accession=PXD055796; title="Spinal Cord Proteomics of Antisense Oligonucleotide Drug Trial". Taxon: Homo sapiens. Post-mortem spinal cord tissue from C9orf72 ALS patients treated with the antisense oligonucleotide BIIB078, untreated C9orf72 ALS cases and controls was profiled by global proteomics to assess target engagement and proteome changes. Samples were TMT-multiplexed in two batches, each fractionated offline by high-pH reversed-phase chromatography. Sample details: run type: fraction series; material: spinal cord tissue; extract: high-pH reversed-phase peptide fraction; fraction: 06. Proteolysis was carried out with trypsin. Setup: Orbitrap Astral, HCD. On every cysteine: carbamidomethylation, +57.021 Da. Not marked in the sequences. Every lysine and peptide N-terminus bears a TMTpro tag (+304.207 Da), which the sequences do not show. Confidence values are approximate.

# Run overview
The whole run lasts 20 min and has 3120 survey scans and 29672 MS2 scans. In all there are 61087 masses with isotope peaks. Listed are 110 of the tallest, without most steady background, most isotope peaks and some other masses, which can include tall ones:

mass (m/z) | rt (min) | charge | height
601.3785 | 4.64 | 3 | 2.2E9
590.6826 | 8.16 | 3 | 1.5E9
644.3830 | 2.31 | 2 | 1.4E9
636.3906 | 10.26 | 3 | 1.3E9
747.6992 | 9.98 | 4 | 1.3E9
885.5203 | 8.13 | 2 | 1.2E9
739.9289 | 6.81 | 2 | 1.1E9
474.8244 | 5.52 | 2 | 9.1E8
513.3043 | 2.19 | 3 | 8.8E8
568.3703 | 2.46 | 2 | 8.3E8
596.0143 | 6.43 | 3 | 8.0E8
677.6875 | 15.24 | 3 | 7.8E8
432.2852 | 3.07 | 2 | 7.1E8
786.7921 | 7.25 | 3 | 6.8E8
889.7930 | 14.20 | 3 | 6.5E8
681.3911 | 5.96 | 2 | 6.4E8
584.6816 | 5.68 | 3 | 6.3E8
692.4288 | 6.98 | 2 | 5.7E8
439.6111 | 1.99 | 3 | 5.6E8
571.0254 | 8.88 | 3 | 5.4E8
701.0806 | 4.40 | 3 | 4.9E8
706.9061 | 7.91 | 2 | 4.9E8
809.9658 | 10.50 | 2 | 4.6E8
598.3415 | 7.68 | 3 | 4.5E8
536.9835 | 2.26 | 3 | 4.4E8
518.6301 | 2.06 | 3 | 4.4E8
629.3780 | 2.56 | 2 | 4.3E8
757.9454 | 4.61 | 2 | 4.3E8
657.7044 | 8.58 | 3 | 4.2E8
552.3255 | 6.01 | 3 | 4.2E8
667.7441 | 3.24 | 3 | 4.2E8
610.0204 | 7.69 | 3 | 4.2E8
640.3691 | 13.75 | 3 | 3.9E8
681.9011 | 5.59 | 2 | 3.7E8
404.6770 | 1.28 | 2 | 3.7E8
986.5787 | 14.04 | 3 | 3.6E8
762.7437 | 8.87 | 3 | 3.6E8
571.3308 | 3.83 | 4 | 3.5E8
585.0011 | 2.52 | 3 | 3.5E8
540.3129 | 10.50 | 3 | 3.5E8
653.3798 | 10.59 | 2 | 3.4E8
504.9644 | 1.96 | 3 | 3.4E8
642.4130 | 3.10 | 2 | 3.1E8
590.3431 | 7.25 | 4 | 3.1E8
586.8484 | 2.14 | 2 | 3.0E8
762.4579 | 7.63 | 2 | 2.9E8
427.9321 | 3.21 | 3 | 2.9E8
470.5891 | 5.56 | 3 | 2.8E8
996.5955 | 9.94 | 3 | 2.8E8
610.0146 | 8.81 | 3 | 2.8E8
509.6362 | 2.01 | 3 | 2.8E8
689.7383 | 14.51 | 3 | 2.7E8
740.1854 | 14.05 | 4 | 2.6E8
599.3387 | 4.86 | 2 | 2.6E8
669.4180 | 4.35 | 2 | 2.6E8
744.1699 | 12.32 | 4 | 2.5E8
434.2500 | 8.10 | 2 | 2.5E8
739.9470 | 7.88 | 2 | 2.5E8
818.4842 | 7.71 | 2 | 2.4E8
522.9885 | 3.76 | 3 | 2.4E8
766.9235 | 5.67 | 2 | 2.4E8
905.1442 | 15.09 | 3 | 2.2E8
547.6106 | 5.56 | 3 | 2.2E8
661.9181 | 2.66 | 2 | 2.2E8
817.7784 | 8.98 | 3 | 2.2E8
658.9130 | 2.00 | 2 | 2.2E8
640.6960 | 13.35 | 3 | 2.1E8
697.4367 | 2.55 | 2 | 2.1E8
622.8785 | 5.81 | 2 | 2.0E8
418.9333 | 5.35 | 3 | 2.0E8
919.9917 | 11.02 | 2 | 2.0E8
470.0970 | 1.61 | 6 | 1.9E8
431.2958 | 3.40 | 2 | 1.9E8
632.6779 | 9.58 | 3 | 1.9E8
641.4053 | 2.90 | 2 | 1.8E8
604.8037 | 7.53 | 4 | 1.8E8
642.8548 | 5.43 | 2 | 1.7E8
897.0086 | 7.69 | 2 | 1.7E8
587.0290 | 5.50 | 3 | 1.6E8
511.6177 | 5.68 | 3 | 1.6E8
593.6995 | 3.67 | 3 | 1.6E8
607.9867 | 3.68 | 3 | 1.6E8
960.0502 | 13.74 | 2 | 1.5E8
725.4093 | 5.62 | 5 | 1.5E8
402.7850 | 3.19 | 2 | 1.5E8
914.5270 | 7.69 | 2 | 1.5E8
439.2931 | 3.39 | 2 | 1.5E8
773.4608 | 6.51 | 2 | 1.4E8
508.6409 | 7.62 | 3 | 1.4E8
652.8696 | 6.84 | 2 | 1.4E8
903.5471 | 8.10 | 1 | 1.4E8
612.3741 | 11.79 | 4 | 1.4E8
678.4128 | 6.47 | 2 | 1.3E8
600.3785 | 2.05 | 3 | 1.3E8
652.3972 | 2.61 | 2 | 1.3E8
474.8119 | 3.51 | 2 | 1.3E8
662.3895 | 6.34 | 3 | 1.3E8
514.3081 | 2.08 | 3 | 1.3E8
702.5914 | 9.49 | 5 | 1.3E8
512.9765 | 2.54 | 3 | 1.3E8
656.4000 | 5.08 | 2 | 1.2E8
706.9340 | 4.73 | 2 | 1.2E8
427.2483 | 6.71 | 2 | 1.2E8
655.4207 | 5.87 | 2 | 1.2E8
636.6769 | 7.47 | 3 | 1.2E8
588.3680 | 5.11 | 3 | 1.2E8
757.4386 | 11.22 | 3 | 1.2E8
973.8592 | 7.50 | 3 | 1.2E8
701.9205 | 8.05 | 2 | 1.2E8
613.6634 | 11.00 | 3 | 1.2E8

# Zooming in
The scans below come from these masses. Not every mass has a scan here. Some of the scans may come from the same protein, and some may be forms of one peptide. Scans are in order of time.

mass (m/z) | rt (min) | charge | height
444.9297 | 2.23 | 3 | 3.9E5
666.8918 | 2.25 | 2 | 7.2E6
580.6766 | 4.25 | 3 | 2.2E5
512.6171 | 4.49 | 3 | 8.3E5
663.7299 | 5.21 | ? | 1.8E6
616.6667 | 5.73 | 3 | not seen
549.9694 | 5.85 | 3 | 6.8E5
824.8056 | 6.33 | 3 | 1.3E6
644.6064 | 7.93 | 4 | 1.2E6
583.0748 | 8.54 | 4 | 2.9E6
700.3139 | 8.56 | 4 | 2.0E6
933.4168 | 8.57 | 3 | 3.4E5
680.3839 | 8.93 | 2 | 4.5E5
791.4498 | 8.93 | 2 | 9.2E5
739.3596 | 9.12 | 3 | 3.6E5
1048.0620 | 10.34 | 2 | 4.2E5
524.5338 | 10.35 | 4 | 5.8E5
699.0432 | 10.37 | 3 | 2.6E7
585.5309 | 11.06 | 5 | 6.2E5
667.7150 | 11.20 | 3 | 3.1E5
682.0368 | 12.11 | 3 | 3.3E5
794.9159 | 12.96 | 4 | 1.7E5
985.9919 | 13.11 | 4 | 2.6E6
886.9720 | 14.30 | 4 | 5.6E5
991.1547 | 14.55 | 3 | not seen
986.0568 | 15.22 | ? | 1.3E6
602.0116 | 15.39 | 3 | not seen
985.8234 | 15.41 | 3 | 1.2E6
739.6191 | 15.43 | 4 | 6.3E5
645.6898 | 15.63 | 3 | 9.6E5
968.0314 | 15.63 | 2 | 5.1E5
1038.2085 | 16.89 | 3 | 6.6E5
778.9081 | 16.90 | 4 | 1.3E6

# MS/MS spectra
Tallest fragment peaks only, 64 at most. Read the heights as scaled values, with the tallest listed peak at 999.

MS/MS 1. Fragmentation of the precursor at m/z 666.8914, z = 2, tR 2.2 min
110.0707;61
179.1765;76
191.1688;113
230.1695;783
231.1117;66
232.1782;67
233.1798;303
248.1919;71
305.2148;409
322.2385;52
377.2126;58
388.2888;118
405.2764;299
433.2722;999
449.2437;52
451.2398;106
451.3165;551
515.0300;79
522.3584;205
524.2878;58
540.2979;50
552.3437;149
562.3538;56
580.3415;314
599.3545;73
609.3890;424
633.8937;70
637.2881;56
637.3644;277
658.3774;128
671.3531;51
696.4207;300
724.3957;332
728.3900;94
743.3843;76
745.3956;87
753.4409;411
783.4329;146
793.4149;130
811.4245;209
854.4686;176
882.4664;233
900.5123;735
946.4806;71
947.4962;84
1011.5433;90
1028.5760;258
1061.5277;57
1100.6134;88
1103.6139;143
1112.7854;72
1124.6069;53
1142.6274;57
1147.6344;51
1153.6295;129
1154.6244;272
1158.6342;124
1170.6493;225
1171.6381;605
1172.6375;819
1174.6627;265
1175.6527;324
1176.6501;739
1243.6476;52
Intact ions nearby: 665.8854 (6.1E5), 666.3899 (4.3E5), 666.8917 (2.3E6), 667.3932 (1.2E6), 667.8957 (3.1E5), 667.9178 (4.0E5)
Fragment matches: y1 at 451.3165, y2 at 522.3584, y3 at 609.3890, y4 at 696.4207, y5 at 753.4409, y6 at 900.5123, b1 at 433.2722, b2 at 580.3415, b3 at 637.3644, b4 at 724.3957, b5 at 811.4245, b6 at 882.4664, b5-18 at 793.4149, a1 at 405.2764, a2 at 552.3437, a5 at 783.4329, a6 at 854.4686, parent-17(2+) at 658.3774, whole tag at 305.2148
Best hit: QFGSSAK (confident)

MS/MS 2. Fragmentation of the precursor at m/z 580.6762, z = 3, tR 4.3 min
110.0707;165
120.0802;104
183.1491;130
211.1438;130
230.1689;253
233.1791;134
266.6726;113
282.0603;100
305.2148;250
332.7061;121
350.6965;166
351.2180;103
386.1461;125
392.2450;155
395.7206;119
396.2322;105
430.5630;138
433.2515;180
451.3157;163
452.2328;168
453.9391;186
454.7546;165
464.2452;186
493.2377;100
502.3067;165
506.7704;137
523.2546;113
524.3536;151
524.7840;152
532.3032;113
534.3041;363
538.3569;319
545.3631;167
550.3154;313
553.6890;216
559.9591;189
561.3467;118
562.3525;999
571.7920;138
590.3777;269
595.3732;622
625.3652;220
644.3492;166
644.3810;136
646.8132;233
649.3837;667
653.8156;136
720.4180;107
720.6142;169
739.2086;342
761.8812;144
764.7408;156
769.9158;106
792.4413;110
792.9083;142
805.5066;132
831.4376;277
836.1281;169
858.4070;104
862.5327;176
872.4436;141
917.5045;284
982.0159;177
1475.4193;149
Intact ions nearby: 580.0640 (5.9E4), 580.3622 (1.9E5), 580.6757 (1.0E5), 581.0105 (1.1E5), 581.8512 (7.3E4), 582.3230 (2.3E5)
Fragment matches: y1 at 451.3157, y2 at 538.3569, y3 at 595.3732, y5 at 805.5066, y6 at 862.5327, b1 at 392.2450, b3 at 550.3154, b4 at 649.3837, b5 at 720.4180, b3-18 at 532.3032, b8-18 at 917.5045, whole tag at 305.2148
Best hit: SSAVAASGPLGSK (confident)

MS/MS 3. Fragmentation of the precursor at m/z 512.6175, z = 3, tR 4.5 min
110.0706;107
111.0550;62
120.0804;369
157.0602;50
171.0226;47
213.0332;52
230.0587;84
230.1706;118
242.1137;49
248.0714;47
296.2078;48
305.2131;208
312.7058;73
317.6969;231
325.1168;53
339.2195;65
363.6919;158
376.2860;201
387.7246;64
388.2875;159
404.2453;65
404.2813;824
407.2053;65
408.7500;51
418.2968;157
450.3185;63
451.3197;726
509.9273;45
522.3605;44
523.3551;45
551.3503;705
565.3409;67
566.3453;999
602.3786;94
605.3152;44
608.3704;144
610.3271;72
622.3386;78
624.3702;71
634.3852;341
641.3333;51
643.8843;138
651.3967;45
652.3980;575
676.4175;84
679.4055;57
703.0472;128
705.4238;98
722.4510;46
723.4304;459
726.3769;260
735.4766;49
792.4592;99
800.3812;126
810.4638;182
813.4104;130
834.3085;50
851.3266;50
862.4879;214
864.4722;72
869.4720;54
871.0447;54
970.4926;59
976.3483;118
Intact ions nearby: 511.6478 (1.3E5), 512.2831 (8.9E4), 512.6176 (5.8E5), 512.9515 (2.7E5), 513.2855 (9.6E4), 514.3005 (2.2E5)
Fragment matches: y1 at 451.3197, y2 at 566.3453, y3 at 726.3769, y3(2+) at 363.6919, y4 at 813.4104, y4(2+) at 407.2053, b1 at 404.2813, b2 at 551.3503, b3 at 652.3980, b4 at 723.4304, b5 at 810.4638, b6 at 970.4926, b3-18 at 634.3852, b4-18 at 705.4238, b5-18 at 792.4592, a1 at 376.2860, a2 at 523.3551, int(SC-18) at 230.0587, int(SC) at 248.0714, Imm-F at 120.0804, whole tag at 305.2131
Best hit: VFTASCDK (confident)

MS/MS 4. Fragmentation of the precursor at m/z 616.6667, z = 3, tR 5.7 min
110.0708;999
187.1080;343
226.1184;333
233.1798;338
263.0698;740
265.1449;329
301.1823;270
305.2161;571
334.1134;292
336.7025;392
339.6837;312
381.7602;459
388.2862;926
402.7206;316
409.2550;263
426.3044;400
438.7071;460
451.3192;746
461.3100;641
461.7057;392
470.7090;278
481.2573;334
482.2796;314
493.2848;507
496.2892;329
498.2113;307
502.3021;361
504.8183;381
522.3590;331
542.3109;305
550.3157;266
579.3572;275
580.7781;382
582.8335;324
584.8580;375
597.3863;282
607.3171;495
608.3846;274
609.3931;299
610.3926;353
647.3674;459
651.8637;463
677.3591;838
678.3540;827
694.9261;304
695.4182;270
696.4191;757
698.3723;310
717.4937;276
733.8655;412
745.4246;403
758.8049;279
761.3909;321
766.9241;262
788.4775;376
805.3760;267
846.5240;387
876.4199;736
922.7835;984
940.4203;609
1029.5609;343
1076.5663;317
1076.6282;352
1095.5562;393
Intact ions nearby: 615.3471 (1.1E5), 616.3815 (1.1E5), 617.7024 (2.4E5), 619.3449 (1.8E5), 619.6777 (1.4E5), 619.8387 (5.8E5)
Fragment matches: y1 at 451.3192, y2 at 522.3590, y3 at 609.3931, y4 at 696.4191, b2 at 493.2848, b4 at 607.3171, b5 at 678.3540, b7 at 940.4203, b6-64 at 761.3909, b7-64 at 876.4199, whole tag at 305.2161
Best hit: GMGGAM[Oxidation]DLVSSAK (confident)

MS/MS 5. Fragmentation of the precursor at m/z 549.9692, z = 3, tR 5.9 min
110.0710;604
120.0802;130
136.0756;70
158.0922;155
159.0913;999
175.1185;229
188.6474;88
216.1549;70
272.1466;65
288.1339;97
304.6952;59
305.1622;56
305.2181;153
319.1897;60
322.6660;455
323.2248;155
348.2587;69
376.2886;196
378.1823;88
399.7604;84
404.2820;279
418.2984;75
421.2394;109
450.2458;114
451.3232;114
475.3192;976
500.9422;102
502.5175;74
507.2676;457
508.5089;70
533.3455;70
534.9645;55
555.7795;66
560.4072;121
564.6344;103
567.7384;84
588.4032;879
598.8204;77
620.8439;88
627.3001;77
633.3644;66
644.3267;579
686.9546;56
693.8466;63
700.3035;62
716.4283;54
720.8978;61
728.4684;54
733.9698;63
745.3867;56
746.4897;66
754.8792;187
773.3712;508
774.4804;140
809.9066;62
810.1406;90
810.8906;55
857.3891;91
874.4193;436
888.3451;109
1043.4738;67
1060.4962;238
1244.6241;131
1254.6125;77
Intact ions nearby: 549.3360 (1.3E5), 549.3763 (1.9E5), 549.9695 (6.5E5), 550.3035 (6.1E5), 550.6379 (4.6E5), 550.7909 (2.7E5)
Fragment matches: y1 at 175.1185, y3 at 450.2458, y4 at 507.2676, y5 at 644.3267, y5(2+) at 322.6660, y6 at 773.3712, y7 at 874.4193, y8 at 1060.4962, y10 at 1244.6241, b1 at 404.2820, b2 at 475.3192, b3 at 588.4032, b4 at 774.4804, y1-17 at 158.0922, y2-17 at 305.1622, y5-17 at 627.3001, y6-18(2+) at 378.1823, y7-17 at 857.3891, y8-17 at 1043.4738, a1 at 376.2886, a3 at 560.4072, a4 at 746.4897, int(WT) at 288.1339, Imm-H at 110.0710, Imm-F at 120.0802, Imm-W at 159.0913
Best hit: VALWTEHGQFR (confident)

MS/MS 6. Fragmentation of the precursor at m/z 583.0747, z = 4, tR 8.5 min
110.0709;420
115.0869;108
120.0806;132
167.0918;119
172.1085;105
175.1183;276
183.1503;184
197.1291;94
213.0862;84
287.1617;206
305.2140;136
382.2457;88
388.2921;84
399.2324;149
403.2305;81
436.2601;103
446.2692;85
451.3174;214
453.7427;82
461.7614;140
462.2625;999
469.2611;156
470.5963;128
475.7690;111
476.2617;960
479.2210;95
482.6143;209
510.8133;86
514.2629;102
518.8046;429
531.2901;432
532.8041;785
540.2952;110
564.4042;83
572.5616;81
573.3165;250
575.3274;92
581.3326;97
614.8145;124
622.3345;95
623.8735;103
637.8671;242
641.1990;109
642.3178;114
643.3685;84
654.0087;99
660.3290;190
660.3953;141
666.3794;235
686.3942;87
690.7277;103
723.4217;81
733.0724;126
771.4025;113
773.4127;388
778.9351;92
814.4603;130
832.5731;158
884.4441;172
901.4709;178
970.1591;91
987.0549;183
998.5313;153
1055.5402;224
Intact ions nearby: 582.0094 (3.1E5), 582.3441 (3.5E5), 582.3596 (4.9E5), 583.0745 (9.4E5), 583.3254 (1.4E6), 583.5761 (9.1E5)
Fragment matches: y1 at 175.1183, y3 at 403.2305, y4 at 531.2901, y5 at 660.3290, y6 at 773.4127, y7 at 901.4709, y8 at 998.5313, y9 at 1055.5402, b1 at 436.2601, b2 at 573.3165, b2(2+) at 287.1617, b3 at 686.3942, b5 at 814.4603, b6(2+) at 476.2617, b7(2+) at 532.8041, b8(2+) at 581.3326, b9(2+) at 637.8671, b10(2+) at 666.3794, b12(2+) at 778.9351, y4-17 at 514.2629, y5-18 at 642.3178, y7-17 at 884.4441, Imm-H at 110.0709, whole tag at 305.2140
Best hit: MHLAGHLPLGPQLEQLDR (confident)

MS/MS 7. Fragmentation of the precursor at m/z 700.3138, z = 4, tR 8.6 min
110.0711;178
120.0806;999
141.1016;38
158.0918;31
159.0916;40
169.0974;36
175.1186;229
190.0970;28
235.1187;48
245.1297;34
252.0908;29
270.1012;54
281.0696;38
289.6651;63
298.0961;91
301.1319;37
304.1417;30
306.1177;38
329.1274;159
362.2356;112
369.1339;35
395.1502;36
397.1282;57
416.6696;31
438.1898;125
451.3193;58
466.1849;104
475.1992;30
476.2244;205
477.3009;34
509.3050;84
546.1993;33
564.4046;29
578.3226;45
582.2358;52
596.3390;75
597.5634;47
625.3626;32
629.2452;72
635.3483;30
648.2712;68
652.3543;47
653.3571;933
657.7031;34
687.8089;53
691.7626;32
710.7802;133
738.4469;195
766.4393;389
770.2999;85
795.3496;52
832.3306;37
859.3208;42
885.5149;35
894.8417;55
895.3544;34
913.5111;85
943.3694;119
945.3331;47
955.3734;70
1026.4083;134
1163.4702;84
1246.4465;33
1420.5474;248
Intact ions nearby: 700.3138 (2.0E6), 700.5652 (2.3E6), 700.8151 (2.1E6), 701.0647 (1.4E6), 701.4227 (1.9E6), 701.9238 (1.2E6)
Fragment matches: y1 at 175.1186, y3 at 476.2244, y5 at 648.2712, y6 at 795.3496, y7 at 955.3734, y8 at 1026.4083, y9 at 1163.4702, y9(2+) at 582.2358, y11 at 1420.5474, y11(2+) at 710.7802, y13(2+) at 859.3208, y14(2+) at 894.8417, y15(2+) at 943.3694, y15(3+) at 629.2452, b1 at 362.2356, b2 at 509.3050, b3 at 596.3390, b4 at 653.3571, b5 at 766.4393, b6 at 913.5111, y1-17 at 158.0918, y12-18(2+) at 770.2999, b3-18 at 578.3226, b4-18 at 635.3483, a4 at 625.3626, a5 at 738.4469, a6 at 885.5149, int(PA-28) at 141.1016, int(PA) at 169.0974, int(HP) at 235.1187, int(FP) at 245.1297, int(CH-28) at 270.1012, int(CH) at 298.0961, int(PAC) at 329.1274, int(ACH) at 369.1339, int(CHP) at 395.1502, int(PACH) at 466.1849, Imm-H at 110.0711, Imm-F at 120.0806, Imm-W at 159.0916
Best hit: GFSGIFPACHPCHACFGDWDR (confident)

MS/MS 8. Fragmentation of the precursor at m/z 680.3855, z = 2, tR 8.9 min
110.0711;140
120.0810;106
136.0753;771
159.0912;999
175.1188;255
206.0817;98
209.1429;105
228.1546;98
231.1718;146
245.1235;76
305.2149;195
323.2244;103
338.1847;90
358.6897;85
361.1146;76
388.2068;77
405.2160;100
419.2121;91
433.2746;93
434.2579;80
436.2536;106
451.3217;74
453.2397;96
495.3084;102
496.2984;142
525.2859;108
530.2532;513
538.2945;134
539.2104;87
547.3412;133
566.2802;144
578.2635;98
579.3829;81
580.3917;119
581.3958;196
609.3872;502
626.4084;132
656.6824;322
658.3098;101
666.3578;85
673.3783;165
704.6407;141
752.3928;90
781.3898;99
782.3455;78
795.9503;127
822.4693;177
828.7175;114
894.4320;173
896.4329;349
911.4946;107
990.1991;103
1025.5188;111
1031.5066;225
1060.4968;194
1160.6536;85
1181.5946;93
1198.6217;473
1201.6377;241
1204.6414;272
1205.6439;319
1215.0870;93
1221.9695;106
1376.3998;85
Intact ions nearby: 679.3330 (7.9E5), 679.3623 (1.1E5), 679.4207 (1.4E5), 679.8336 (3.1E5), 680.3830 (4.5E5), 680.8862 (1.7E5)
Fragment matches: y1 at 175.1188, y4 at 538.2945, y5 at 666.3578, b1 at 434.2579, b2 at 547.3412, b4 at 822.4693, y2-17 at 245.1235, Imm-F at 120.0810, Imm-Y at 136.0753, whole tag at 305.2149
Best hit: ELFQYISR (confident)

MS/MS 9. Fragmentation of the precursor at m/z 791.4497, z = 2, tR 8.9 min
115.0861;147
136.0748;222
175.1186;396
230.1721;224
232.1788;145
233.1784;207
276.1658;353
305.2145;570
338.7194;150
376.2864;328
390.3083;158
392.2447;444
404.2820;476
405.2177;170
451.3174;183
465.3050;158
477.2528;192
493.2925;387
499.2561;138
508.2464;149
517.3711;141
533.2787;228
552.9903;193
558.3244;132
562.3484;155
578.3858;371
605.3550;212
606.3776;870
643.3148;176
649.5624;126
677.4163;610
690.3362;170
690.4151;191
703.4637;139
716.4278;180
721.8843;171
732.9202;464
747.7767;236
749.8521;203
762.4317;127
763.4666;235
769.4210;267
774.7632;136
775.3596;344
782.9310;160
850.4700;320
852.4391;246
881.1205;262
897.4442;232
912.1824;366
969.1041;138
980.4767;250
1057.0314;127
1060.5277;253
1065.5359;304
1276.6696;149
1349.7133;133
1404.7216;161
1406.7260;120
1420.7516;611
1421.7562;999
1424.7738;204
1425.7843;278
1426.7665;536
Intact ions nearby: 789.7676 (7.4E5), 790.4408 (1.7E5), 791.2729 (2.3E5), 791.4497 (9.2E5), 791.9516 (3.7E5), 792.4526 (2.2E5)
Fragment matches: y1 at 175.1186, y2 at 276.1658, y8 at 1065.5359, y8(2+) at 533.2787, b1 at 404.2820, b2 at 517.3711, y5-18 at 643.3148, a1 at 376.2864, parent-17(2+) at 782.9310, Imm-Y at 136.0748, whole tag at 305.2145
Best hit: VLQYLQQETR (fairly confident)

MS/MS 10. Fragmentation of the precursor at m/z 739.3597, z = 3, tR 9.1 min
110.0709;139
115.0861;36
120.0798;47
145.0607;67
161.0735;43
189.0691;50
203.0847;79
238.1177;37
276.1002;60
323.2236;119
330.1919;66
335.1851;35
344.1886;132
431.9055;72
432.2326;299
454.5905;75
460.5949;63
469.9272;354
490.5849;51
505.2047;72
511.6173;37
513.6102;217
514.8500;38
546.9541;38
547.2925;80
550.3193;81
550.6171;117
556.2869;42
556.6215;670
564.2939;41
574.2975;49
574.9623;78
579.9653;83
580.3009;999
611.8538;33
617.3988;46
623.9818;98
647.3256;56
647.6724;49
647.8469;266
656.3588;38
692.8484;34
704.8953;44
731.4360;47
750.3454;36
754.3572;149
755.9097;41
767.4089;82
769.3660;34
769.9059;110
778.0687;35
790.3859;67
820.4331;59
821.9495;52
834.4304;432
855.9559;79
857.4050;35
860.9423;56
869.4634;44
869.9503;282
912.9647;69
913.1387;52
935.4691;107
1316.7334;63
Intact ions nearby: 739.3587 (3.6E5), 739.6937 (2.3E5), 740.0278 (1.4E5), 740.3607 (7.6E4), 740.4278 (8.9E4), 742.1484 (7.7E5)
Fragment matches: none made
Best hit: none found

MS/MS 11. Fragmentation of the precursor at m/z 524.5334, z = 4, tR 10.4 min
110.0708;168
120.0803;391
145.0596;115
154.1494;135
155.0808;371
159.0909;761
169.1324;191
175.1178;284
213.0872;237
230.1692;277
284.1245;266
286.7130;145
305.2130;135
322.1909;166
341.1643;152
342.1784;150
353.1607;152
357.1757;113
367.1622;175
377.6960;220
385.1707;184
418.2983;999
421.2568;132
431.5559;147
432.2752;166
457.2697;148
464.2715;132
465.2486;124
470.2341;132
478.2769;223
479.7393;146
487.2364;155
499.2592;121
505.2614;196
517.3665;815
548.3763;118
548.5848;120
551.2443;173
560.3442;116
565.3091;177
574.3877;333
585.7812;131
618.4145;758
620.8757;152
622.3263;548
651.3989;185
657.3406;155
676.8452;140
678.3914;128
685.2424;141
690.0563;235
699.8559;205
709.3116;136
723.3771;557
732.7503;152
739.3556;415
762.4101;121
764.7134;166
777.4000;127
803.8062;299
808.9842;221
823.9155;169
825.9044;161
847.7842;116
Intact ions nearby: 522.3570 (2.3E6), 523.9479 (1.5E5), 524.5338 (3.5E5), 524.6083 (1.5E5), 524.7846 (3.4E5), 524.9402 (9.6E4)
Fragment matches: y1 at 175.1178, y3 at 421.2568, y4 at 478.2769, y5 at 565.3091, y6 at 622.3263, y7 at 723.3771, y14(2+) at 739.3556, b1 at 418.2983, b2 at 517.3665, b3 at 618.4145, int(GS) at 145.0596, int(PG) at 155.0808, int(PGE) at 284.1245, int(TPGE) at 385.1707, Imm-F at 120.0803, Imm-W at 159.0909, whole tag at 305.2130
Best hit: LVTPGETPSWTGSGFVR (confident)

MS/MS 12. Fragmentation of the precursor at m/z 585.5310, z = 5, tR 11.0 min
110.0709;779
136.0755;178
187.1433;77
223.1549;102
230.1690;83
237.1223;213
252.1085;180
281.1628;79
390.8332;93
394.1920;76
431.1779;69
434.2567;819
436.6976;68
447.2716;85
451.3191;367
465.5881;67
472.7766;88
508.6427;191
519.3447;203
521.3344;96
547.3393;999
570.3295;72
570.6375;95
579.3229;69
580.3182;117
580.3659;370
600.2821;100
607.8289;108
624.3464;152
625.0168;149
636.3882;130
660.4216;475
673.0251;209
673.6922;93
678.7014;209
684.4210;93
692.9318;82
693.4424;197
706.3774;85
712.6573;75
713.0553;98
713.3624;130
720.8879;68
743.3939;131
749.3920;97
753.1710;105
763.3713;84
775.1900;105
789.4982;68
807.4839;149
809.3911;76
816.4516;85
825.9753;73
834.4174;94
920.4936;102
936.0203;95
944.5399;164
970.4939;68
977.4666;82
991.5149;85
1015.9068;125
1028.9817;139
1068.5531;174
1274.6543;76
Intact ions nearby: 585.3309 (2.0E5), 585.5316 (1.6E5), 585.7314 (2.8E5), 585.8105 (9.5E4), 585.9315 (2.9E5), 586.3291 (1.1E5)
Fragment matches: y1 at 451.3191, y2 at 580.3659, y3 at 693.4424, y4 at 807.4839, y5 at 944.5399, y5(2+) at 472.7766, y8(2+) at 636.3882, y9(2+) at 692.9318, y11(2+) at 825.9753, y13(2+) at 936.0203, y13(3+) at 624.3464, y14(3+) at 678.7014, b1 at 434.2567, b2 at 547.3393, b3 at 660.4216, y9-17(2+) at 684.4210, a2 at 519.3447, int(HN) at 252.1085, Imm-H at 110.0709, Imm-Y at 136.0755
Best hit: EILQTYGYEHILTLHNLEK at M+1 (confident)

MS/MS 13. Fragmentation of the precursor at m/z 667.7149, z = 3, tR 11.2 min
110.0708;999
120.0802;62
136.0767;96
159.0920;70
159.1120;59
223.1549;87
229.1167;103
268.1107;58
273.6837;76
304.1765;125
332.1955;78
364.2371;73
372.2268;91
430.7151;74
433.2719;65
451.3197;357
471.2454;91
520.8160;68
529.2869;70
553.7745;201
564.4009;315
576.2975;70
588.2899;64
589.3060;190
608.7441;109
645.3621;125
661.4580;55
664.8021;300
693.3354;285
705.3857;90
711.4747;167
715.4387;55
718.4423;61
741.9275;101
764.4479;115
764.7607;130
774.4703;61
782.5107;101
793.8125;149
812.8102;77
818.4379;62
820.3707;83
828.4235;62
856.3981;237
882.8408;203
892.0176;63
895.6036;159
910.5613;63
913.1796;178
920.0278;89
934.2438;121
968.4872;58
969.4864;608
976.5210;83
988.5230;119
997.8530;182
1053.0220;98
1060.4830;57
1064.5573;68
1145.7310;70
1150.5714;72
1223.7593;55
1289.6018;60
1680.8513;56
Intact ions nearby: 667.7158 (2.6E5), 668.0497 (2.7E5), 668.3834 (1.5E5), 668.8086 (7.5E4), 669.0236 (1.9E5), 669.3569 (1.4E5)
Fragment matches: y1 at 451.3197, y2 at 564.4009, y3 at 711.4747, y4 at 782.5107, y5 at 895.6036, y7 at 1145.7310, b4 at 693.3354, b5 at 856.3981, b6 at 969.4864, b7(2+) at 553.7745, int(LAF) at 332.1955, Imm-H at 110.0708, Imm-F at 120.0802, Imm-Y at 136.0767
Best hit: DSADYIHLAFLK (confident)

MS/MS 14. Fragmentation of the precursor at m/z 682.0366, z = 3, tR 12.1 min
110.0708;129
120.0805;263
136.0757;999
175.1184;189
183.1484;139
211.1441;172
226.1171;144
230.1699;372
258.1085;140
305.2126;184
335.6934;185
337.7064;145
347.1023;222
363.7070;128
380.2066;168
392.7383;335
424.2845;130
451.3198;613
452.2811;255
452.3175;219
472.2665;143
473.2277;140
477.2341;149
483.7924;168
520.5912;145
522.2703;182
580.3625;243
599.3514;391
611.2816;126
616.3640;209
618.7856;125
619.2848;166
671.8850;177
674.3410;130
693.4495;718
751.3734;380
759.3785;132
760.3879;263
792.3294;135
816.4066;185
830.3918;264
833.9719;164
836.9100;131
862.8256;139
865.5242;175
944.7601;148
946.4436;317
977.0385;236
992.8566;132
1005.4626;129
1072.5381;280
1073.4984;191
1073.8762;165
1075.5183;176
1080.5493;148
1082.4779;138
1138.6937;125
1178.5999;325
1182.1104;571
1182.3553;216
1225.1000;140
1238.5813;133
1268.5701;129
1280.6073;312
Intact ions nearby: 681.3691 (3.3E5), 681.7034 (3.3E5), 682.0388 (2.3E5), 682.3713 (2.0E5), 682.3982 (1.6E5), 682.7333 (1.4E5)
Fragment matches: y1 at 451.3198, y2 at 580.3625, y3 at 693.4495, b1 at 452.2811, b2 at 599.3514, b3 at 759.3785, b4 at 816.4066, b6 at 1073.4984, a1 at 424.2845, int(CGE) at 347.1023, Imm-F at 120.0805, Imm-Y at 136.0757, whole tag at 305.2126, b3+i at 760.3879
Best hit: FFCGEQYILEK at M+2 (confident)

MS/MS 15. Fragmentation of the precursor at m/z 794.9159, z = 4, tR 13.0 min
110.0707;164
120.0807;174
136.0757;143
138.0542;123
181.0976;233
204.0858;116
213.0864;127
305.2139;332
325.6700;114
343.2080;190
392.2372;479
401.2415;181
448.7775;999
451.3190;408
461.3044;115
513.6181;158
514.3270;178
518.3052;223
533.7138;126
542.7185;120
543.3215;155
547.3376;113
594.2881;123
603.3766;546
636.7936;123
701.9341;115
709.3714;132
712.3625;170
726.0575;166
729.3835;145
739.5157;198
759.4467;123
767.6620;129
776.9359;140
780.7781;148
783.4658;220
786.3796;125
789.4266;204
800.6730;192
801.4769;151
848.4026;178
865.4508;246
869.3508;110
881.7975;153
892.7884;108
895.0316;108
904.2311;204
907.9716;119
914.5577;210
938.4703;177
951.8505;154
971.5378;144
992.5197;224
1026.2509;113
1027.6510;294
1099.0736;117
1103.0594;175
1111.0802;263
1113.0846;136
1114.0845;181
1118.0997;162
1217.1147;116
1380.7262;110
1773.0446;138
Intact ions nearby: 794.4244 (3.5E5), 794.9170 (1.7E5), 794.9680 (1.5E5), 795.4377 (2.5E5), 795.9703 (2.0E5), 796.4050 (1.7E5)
Fragment matches: y3 at 343.2080, y5 at 543.3215, y7 at 729.3835, b2 at 594.2881, b4 at 869.3508, y7-17 at 712.3625, Imm-F at 120.0807, whole tag at 305.2139
Best hit: CEDCQSLVKPDIVFFGESLPAR at M+1 (tentative)

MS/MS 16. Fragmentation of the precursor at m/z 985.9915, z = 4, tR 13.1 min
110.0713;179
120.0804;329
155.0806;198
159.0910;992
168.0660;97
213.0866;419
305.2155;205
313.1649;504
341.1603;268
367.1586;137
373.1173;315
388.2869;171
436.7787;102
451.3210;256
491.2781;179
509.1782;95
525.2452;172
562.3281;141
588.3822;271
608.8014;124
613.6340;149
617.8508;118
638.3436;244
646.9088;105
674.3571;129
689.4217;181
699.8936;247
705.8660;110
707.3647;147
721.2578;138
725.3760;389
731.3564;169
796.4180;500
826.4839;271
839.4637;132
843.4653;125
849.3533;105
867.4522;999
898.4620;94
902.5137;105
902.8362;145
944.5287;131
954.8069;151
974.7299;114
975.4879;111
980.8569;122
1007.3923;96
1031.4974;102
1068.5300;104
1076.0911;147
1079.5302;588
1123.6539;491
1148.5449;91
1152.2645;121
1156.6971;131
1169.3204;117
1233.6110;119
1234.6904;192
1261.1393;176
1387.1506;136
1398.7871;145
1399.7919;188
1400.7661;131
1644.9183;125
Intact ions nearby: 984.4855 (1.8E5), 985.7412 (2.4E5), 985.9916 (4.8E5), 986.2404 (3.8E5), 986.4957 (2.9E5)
Fragment matches: y1 at 451.3210, y2 at 588.3822, y3 at 689.4217, y4 at 826.4839, y7 at 1123.6539, y7(2+) at 562.3281, y9 at 1398.7871, y9(2+) at 699.8936, y11 at 1644.9183, y14(2+) at 944.5287, y19(2+) at 1261.1393, b2 at 491.2781, b3 at 638.3436, b4 at 725.3760, b5 at 796.4180, b6 at 867.4522, b8 at 1079.5302, b10 at 1233.6110, y8-17 at 1234.6904, y8-17(2+) at 617.8508, b4-18 at 707.3647, a6 at 839.4637, int(PG) at 155.0806, int(PD) at 213.0866, int(PGW) at 341.1603, int(PDPG) at 367.1586, int(PDC) at 373.1173, int(CFNS) at 509.1782, int(PDCFNS) at 721.2578, Imm-H at 110.0713, Imm-F at 120.0804, Imm-W at 159.0910, whole tag at 305.2155, y9+i at 1399.7919
Best hit: GEFSAAPDPGWPDCFNSGVFVFQPSLHTHK at M+1 (confident)

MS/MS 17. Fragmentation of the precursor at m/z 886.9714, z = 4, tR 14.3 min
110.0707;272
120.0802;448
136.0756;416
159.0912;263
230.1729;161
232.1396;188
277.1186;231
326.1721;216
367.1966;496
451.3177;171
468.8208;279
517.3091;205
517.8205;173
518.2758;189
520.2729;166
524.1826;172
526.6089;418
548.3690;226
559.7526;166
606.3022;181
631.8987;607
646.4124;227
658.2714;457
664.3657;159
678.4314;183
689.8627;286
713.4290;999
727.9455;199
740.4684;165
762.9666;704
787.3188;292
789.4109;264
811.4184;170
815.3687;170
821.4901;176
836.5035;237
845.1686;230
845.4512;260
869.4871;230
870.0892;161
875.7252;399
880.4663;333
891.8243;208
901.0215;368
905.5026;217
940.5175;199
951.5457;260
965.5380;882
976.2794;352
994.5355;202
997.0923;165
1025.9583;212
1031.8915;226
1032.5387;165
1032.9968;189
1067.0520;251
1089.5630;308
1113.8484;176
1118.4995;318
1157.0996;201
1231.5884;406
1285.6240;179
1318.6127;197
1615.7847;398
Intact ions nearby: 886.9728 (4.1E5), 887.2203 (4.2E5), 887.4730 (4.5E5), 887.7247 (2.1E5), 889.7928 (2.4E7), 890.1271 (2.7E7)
Fragment matches: y2 at 232.1396, y5 at 658.2714, y6 at 787.3188, y9 at 1118.4995, y9(2+) at 559.7526, y10 at 1231.5884, y11 at 1318.6127, y14 at 1615.7847, y22(3+) at 870.0892, b6(2+) at 631.8987, b7(2+) at 713.4290, b8(2+) at 762.9666, b9(2+) at 836.5035, b10(2+) at 901.0215, b11(2+) at 965.5380, int(FE) at 277.1186, int(PID) at 326.1721, Imm-H at 110.0707, Imm-F at 120.0802, Imm-Y at 136.0756
Best hit: SLKPIDYVFEEPSISLFALEHCEGR (confident)

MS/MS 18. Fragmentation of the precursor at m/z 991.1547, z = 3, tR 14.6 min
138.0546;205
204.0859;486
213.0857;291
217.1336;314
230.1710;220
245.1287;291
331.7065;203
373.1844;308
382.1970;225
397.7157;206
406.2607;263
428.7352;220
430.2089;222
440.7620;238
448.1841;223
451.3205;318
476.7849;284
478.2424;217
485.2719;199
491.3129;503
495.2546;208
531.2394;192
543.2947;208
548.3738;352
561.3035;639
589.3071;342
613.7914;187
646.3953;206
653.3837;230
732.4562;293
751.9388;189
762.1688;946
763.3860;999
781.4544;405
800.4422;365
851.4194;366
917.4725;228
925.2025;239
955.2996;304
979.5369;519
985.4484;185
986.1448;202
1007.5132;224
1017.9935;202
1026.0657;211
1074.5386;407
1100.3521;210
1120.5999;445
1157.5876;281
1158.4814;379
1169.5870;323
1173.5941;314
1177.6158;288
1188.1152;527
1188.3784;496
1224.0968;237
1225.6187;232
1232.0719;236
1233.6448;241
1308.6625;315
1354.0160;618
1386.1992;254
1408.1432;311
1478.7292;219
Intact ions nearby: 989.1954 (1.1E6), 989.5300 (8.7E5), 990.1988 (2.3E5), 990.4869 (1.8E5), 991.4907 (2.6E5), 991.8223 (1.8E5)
Fragment matches: y1 at 451.3205, y3 at 653.3837, y4 at 800.4422, b5 at 763.3860, b7 at 1007.5132, b8 at 1120.5999, b9 at 1177.6158, b10 at 1308.6625
Best hit: AGQSDPFLGMIM[Oxidation]GLGGGM[Oxidation]DFDSK (leaning)

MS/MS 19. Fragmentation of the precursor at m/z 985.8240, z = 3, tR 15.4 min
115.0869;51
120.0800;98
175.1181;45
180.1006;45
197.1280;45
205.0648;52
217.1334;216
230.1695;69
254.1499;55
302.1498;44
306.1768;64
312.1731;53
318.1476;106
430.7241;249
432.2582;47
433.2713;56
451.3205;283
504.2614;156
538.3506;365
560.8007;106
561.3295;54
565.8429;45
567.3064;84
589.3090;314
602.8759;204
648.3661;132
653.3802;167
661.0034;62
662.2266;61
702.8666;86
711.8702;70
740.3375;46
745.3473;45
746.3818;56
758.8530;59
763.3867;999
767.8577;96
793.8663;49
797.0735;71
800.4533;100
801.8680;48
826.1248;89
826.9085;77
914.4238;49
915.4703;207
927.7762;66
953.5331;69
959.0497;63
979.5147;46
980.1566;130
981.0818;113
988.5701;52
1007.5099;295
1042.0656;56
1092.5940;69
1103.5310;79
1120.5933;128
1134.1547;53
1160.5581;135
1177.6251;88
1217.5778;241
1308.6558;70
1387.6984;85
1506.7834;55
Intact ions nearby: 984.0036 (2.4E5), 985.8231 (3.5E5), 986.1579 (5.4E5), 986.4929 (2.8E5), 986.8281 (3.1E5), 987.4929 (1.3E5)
Fragment matches: y1 at 451.3205, y2 at 538.3506, y3 at 653.3802, y4 at 800.4533, y5 at 915.4703, y7 at 1103.5310, y8 at 1160.5581, y9 at 1217.5778, y11 at 1387.6984, y12(2+) at 767.8577, b2 at 433.2713, b3 at 561.3295, b4 at 648.3661, b5 at 763.3867, b7 at 1007.5099, b8 at 1120.5933, b9 at 1177.6251, b10 at 1308.6558, y12-18(2+) at 758.8530, a7 at 979.5147, a8 at 1092.5940, parent-17(3+) at 980.1566, int(M[Oxidation]G) at 205.0648, int(IM[Oxidation]G) at 318.1476, Imm-F at 120.0800
Best hit: AGQSDPFLGMIM[Oxidation]GLGGGMDFDSK (fairly confident)

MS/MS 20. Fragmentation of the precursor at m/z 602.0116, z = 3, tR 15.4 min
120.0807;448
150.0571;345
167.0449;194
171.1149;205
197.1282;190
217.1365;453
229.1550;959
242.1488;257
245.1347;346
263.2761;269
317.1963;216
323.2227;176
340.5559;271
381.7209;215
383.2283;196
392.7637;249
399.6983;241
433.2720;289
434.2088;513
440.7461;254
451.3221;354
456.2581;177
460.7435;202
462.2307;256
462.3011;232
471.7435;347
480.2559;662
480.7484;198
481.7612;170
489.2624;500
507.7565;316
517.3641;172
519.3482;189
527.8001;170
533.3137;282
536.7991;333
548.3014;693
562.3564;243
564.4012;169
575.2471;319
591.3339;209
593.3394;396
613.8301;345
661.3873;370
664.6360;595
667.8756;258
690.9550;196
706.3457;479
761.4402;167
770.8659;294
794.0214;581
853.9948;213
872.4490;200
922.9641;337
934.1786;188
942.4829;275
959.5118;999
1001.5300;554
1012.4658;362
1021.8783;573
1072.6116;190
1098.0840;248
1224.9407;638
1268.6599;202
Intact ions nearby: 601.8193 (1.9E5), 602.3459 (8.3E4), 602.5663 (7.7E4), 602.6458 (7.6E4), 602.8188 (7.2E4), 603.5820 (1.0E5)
Fragment matches: y2 at 229.1550, b1 at 433.2720, b2 at 548.3014, b3 at 661.3873, b6-18 at 959.5118, b7-18 at 1072.6116
Best hit: QDLTQSLIMIQPI (tentative)

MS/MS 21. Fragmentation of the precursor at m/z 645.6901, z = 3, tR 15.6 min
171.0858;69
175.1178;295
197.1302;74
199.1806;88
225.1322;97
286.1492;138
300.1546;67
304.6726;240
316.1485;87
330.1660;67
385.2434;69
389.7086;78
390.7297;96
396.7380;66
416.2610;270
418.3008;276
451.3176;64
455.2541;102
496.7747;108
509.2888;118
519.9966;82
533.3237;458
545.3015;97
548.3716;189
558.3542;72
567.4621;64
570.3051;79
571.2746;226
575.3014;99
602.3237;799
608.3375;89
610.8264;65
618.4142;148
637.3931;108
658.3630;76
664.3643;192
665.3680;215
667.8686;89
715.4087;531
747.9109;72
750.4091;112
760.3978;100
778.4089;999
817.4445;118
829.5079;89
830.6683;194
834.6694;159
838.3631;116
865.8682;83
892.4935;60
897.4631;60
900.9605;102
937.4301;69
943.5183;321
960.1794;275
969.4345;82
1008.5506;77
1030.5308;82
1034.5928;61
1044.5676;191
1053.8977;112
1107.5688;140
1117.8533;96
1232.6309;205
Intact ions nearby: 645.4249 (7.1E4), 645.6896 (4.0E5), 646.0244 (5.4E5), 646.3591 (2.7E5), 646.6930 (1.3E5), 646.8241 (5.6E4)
Fragment matches: y1 at 175.1178, y3 at 416.2610, y4 at 545.3015, y5 at 602.3237, y6 at 715.4087, y8 at 943.5183, y9 at 1044.5676, b1 at 418.3008, b2 at 533.3237, b3 at 664.3643, b4 at 778.4089, b7 at 1107.5688, y2-17 at 286.1492, b4-18 at 760.3978, a4 at 750.4091, int(LGE) at 300.1546, int(LTD) at 330.1660
Best hit: IDMNLTDLLGELQR (confident)

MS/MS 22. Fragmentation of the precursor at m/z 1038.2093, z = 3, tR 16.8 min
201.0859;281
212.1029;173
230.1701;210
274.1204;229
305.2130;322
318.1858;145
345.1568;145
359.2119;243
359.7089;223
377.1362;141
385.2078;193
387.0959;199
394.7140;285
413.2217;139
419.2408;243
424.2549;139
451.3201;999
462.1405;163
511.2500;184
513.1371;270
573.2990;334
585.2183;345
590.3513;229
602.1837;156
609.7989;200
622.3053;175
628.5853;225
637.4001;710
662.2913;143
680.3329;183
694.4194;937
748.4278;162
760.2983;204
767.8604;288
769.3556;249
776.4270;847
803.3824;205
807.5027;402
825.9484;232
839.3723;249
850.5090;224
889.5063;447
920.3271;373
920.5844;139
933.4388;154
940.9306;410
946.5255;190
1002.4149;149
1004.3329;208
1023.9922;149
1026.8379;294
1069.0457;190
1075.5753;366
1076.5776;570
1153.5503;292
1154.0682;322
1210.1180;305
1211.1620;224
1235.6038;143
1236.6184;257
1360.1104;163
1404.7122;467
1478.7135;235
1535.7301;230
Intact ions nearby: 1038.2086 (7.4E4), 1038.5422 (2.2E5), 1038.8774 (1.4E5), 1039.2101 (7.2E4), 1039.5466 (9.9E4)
Fragment matches: y1 at 451.3201, y2 at 637.4001, y3 at 694.4194, y4 at 807.5027, y5 at 920.5844, b3 at 590.3513, b4 at 776.4270, b5 at 889.5063, b6 at 946.5255, b7 at 1075.5753, b8 at 1235.6038, b10 at 1478.7135, b11 at 1535.7301, a4 at 748.4278, int(CLA) at 345.1568, int(ALAE) at 385.2078, whole tag at 305.2130
Best hit: DVAWLGECDQGCLALAELLGWK (confident)

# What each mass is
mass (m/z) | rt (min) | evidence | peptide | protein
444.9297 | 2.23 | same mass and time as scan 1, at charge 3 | QFGSSAK | GYG2
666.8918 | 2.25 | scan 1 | QFGSSAK | GYG2
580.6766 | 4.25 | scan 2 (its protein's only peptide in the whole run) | SSAVAASGPLGSK | CEP104 (rests on one peptide)
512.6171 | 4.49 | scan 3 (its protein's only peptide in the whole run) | VFTASCDK | RAE1 (rests on one peptide)
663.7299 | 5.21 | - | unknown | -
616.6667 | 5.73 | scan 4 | GMGGAM[Oxidation]DLVSSAK | OXCT1
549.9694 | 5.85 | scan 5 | VALWTEHGQFR | CRYBG3
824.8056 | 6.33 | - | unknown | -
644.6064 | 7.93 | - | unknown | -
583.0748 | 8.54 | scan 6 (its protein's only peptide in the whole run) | MHLAGHLPLGPQLEQLDR | LIMK1 (rests on one peptide)
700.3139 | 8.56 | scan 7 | GFSGIFPACHPCHACFGDWDR | LAMB2
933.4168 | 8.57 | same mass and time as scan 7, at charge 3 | GFSGIFPACHPCHACFGDWDR | LAMB2
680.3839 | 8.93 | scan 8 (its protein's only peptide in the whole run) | ELFQYISR | IFT46 (rests on one peptide)
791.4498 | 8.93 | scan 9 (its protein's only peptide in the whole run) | VLQYLQQETR | PDE2A (rests on one peptide)
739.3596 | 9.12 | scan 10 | unknown | -
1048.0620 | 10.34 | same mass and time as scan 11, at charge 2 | LVTPGETPSWTGSGFVR | LAMB2
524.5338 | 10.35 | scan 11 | LVTPGETPSWTGSGFVR | LAMB2
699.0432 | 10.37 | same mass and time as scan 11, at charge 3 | LVTPGETPSWTGSGFVR | LAMB2
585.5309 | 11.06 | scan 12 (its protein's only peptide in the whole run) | EILQTYGYEHILTLHNLEK at M+1 | VPS33A (rests on one peptide)
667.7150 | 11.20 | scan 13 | DSADYIHLAFLK | GYG2
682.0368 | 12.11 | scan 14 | FFCGEQYILEK at M+2 | CRYBG3
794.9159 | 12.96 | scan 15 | CEDCQSLVKPDIVFFGESLPAR at M+1 (uncertain) | SIRT2, if the peptide is right
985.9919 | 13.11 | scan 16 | GEFSAAPDPGWPDCFNSGVFVFQPSLHTHK at M+1 | GYG2
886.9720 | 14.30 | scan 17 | SLKPIDYVFEEPSISLFALEHCEGR | CRYBG3
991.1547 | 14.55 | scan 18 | AGQSDPFLGMIM[Oxidation]GLGGGM[Oxidation]DFDSK (uncertain) | SIRT2, if the peptide is right
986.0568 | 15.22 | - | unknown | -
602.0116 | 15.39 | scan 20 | QDLTQSLIMIQPI (uncertain) | SEC23A (or a close relative), if the peptide is right
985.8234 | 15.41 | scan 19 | AGQSDPFLGMIM[Oxidation]GLGGGMDFDSK | SIRT2
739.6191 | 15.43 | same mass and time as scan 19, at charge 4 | AGQSDPFLGMIM[Oxidation]GLGGGMDFDSK | SIRT2
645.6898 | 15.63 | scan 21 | IDMNLTDLLGELQR | SEC23A (or a close relative)
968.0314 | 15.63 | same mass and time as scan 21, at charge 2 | IDMNLTDLLGELQR | SEC23A (or a close relative)
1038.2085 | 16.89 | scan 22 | DVAWLGECDQGCLALAELLGWK | SIRT2
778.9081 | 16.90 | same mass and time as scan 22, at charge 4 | DVAWLGECDQGCLALAELLGWK | SIRT2

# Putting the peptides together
- Scans 1, 13 and 16: 3 peptides of Glycogenin-2 (GYG2, O15488). These scans cover residues 98-109, 151-180 and 236-242 of its 501 residues.
- Scans 5, 14 and 17: 3 peptides of Very large A-kinase anchor protein (CRYBG3, Q68DQ2). These scans cover residues 2623-2633, 2741-2765 and 2907-2917 of its 2970 residues.
- Scans 7 and 11: 2 peptides of Laminin subunit beta-2 (LAMB2, P55268). These scans cover residues 585-601 and 1179-1199 of its 1798 residues.
- Scans 19 and 22: 2 peptides of NAD-dependent protein deacetylase sirtuin-2 (SIRT2, Q8IXJ6). These scans cover residues 290-312 and 317-338 of its 389 residues. Scans 15 and 18 may belong here too.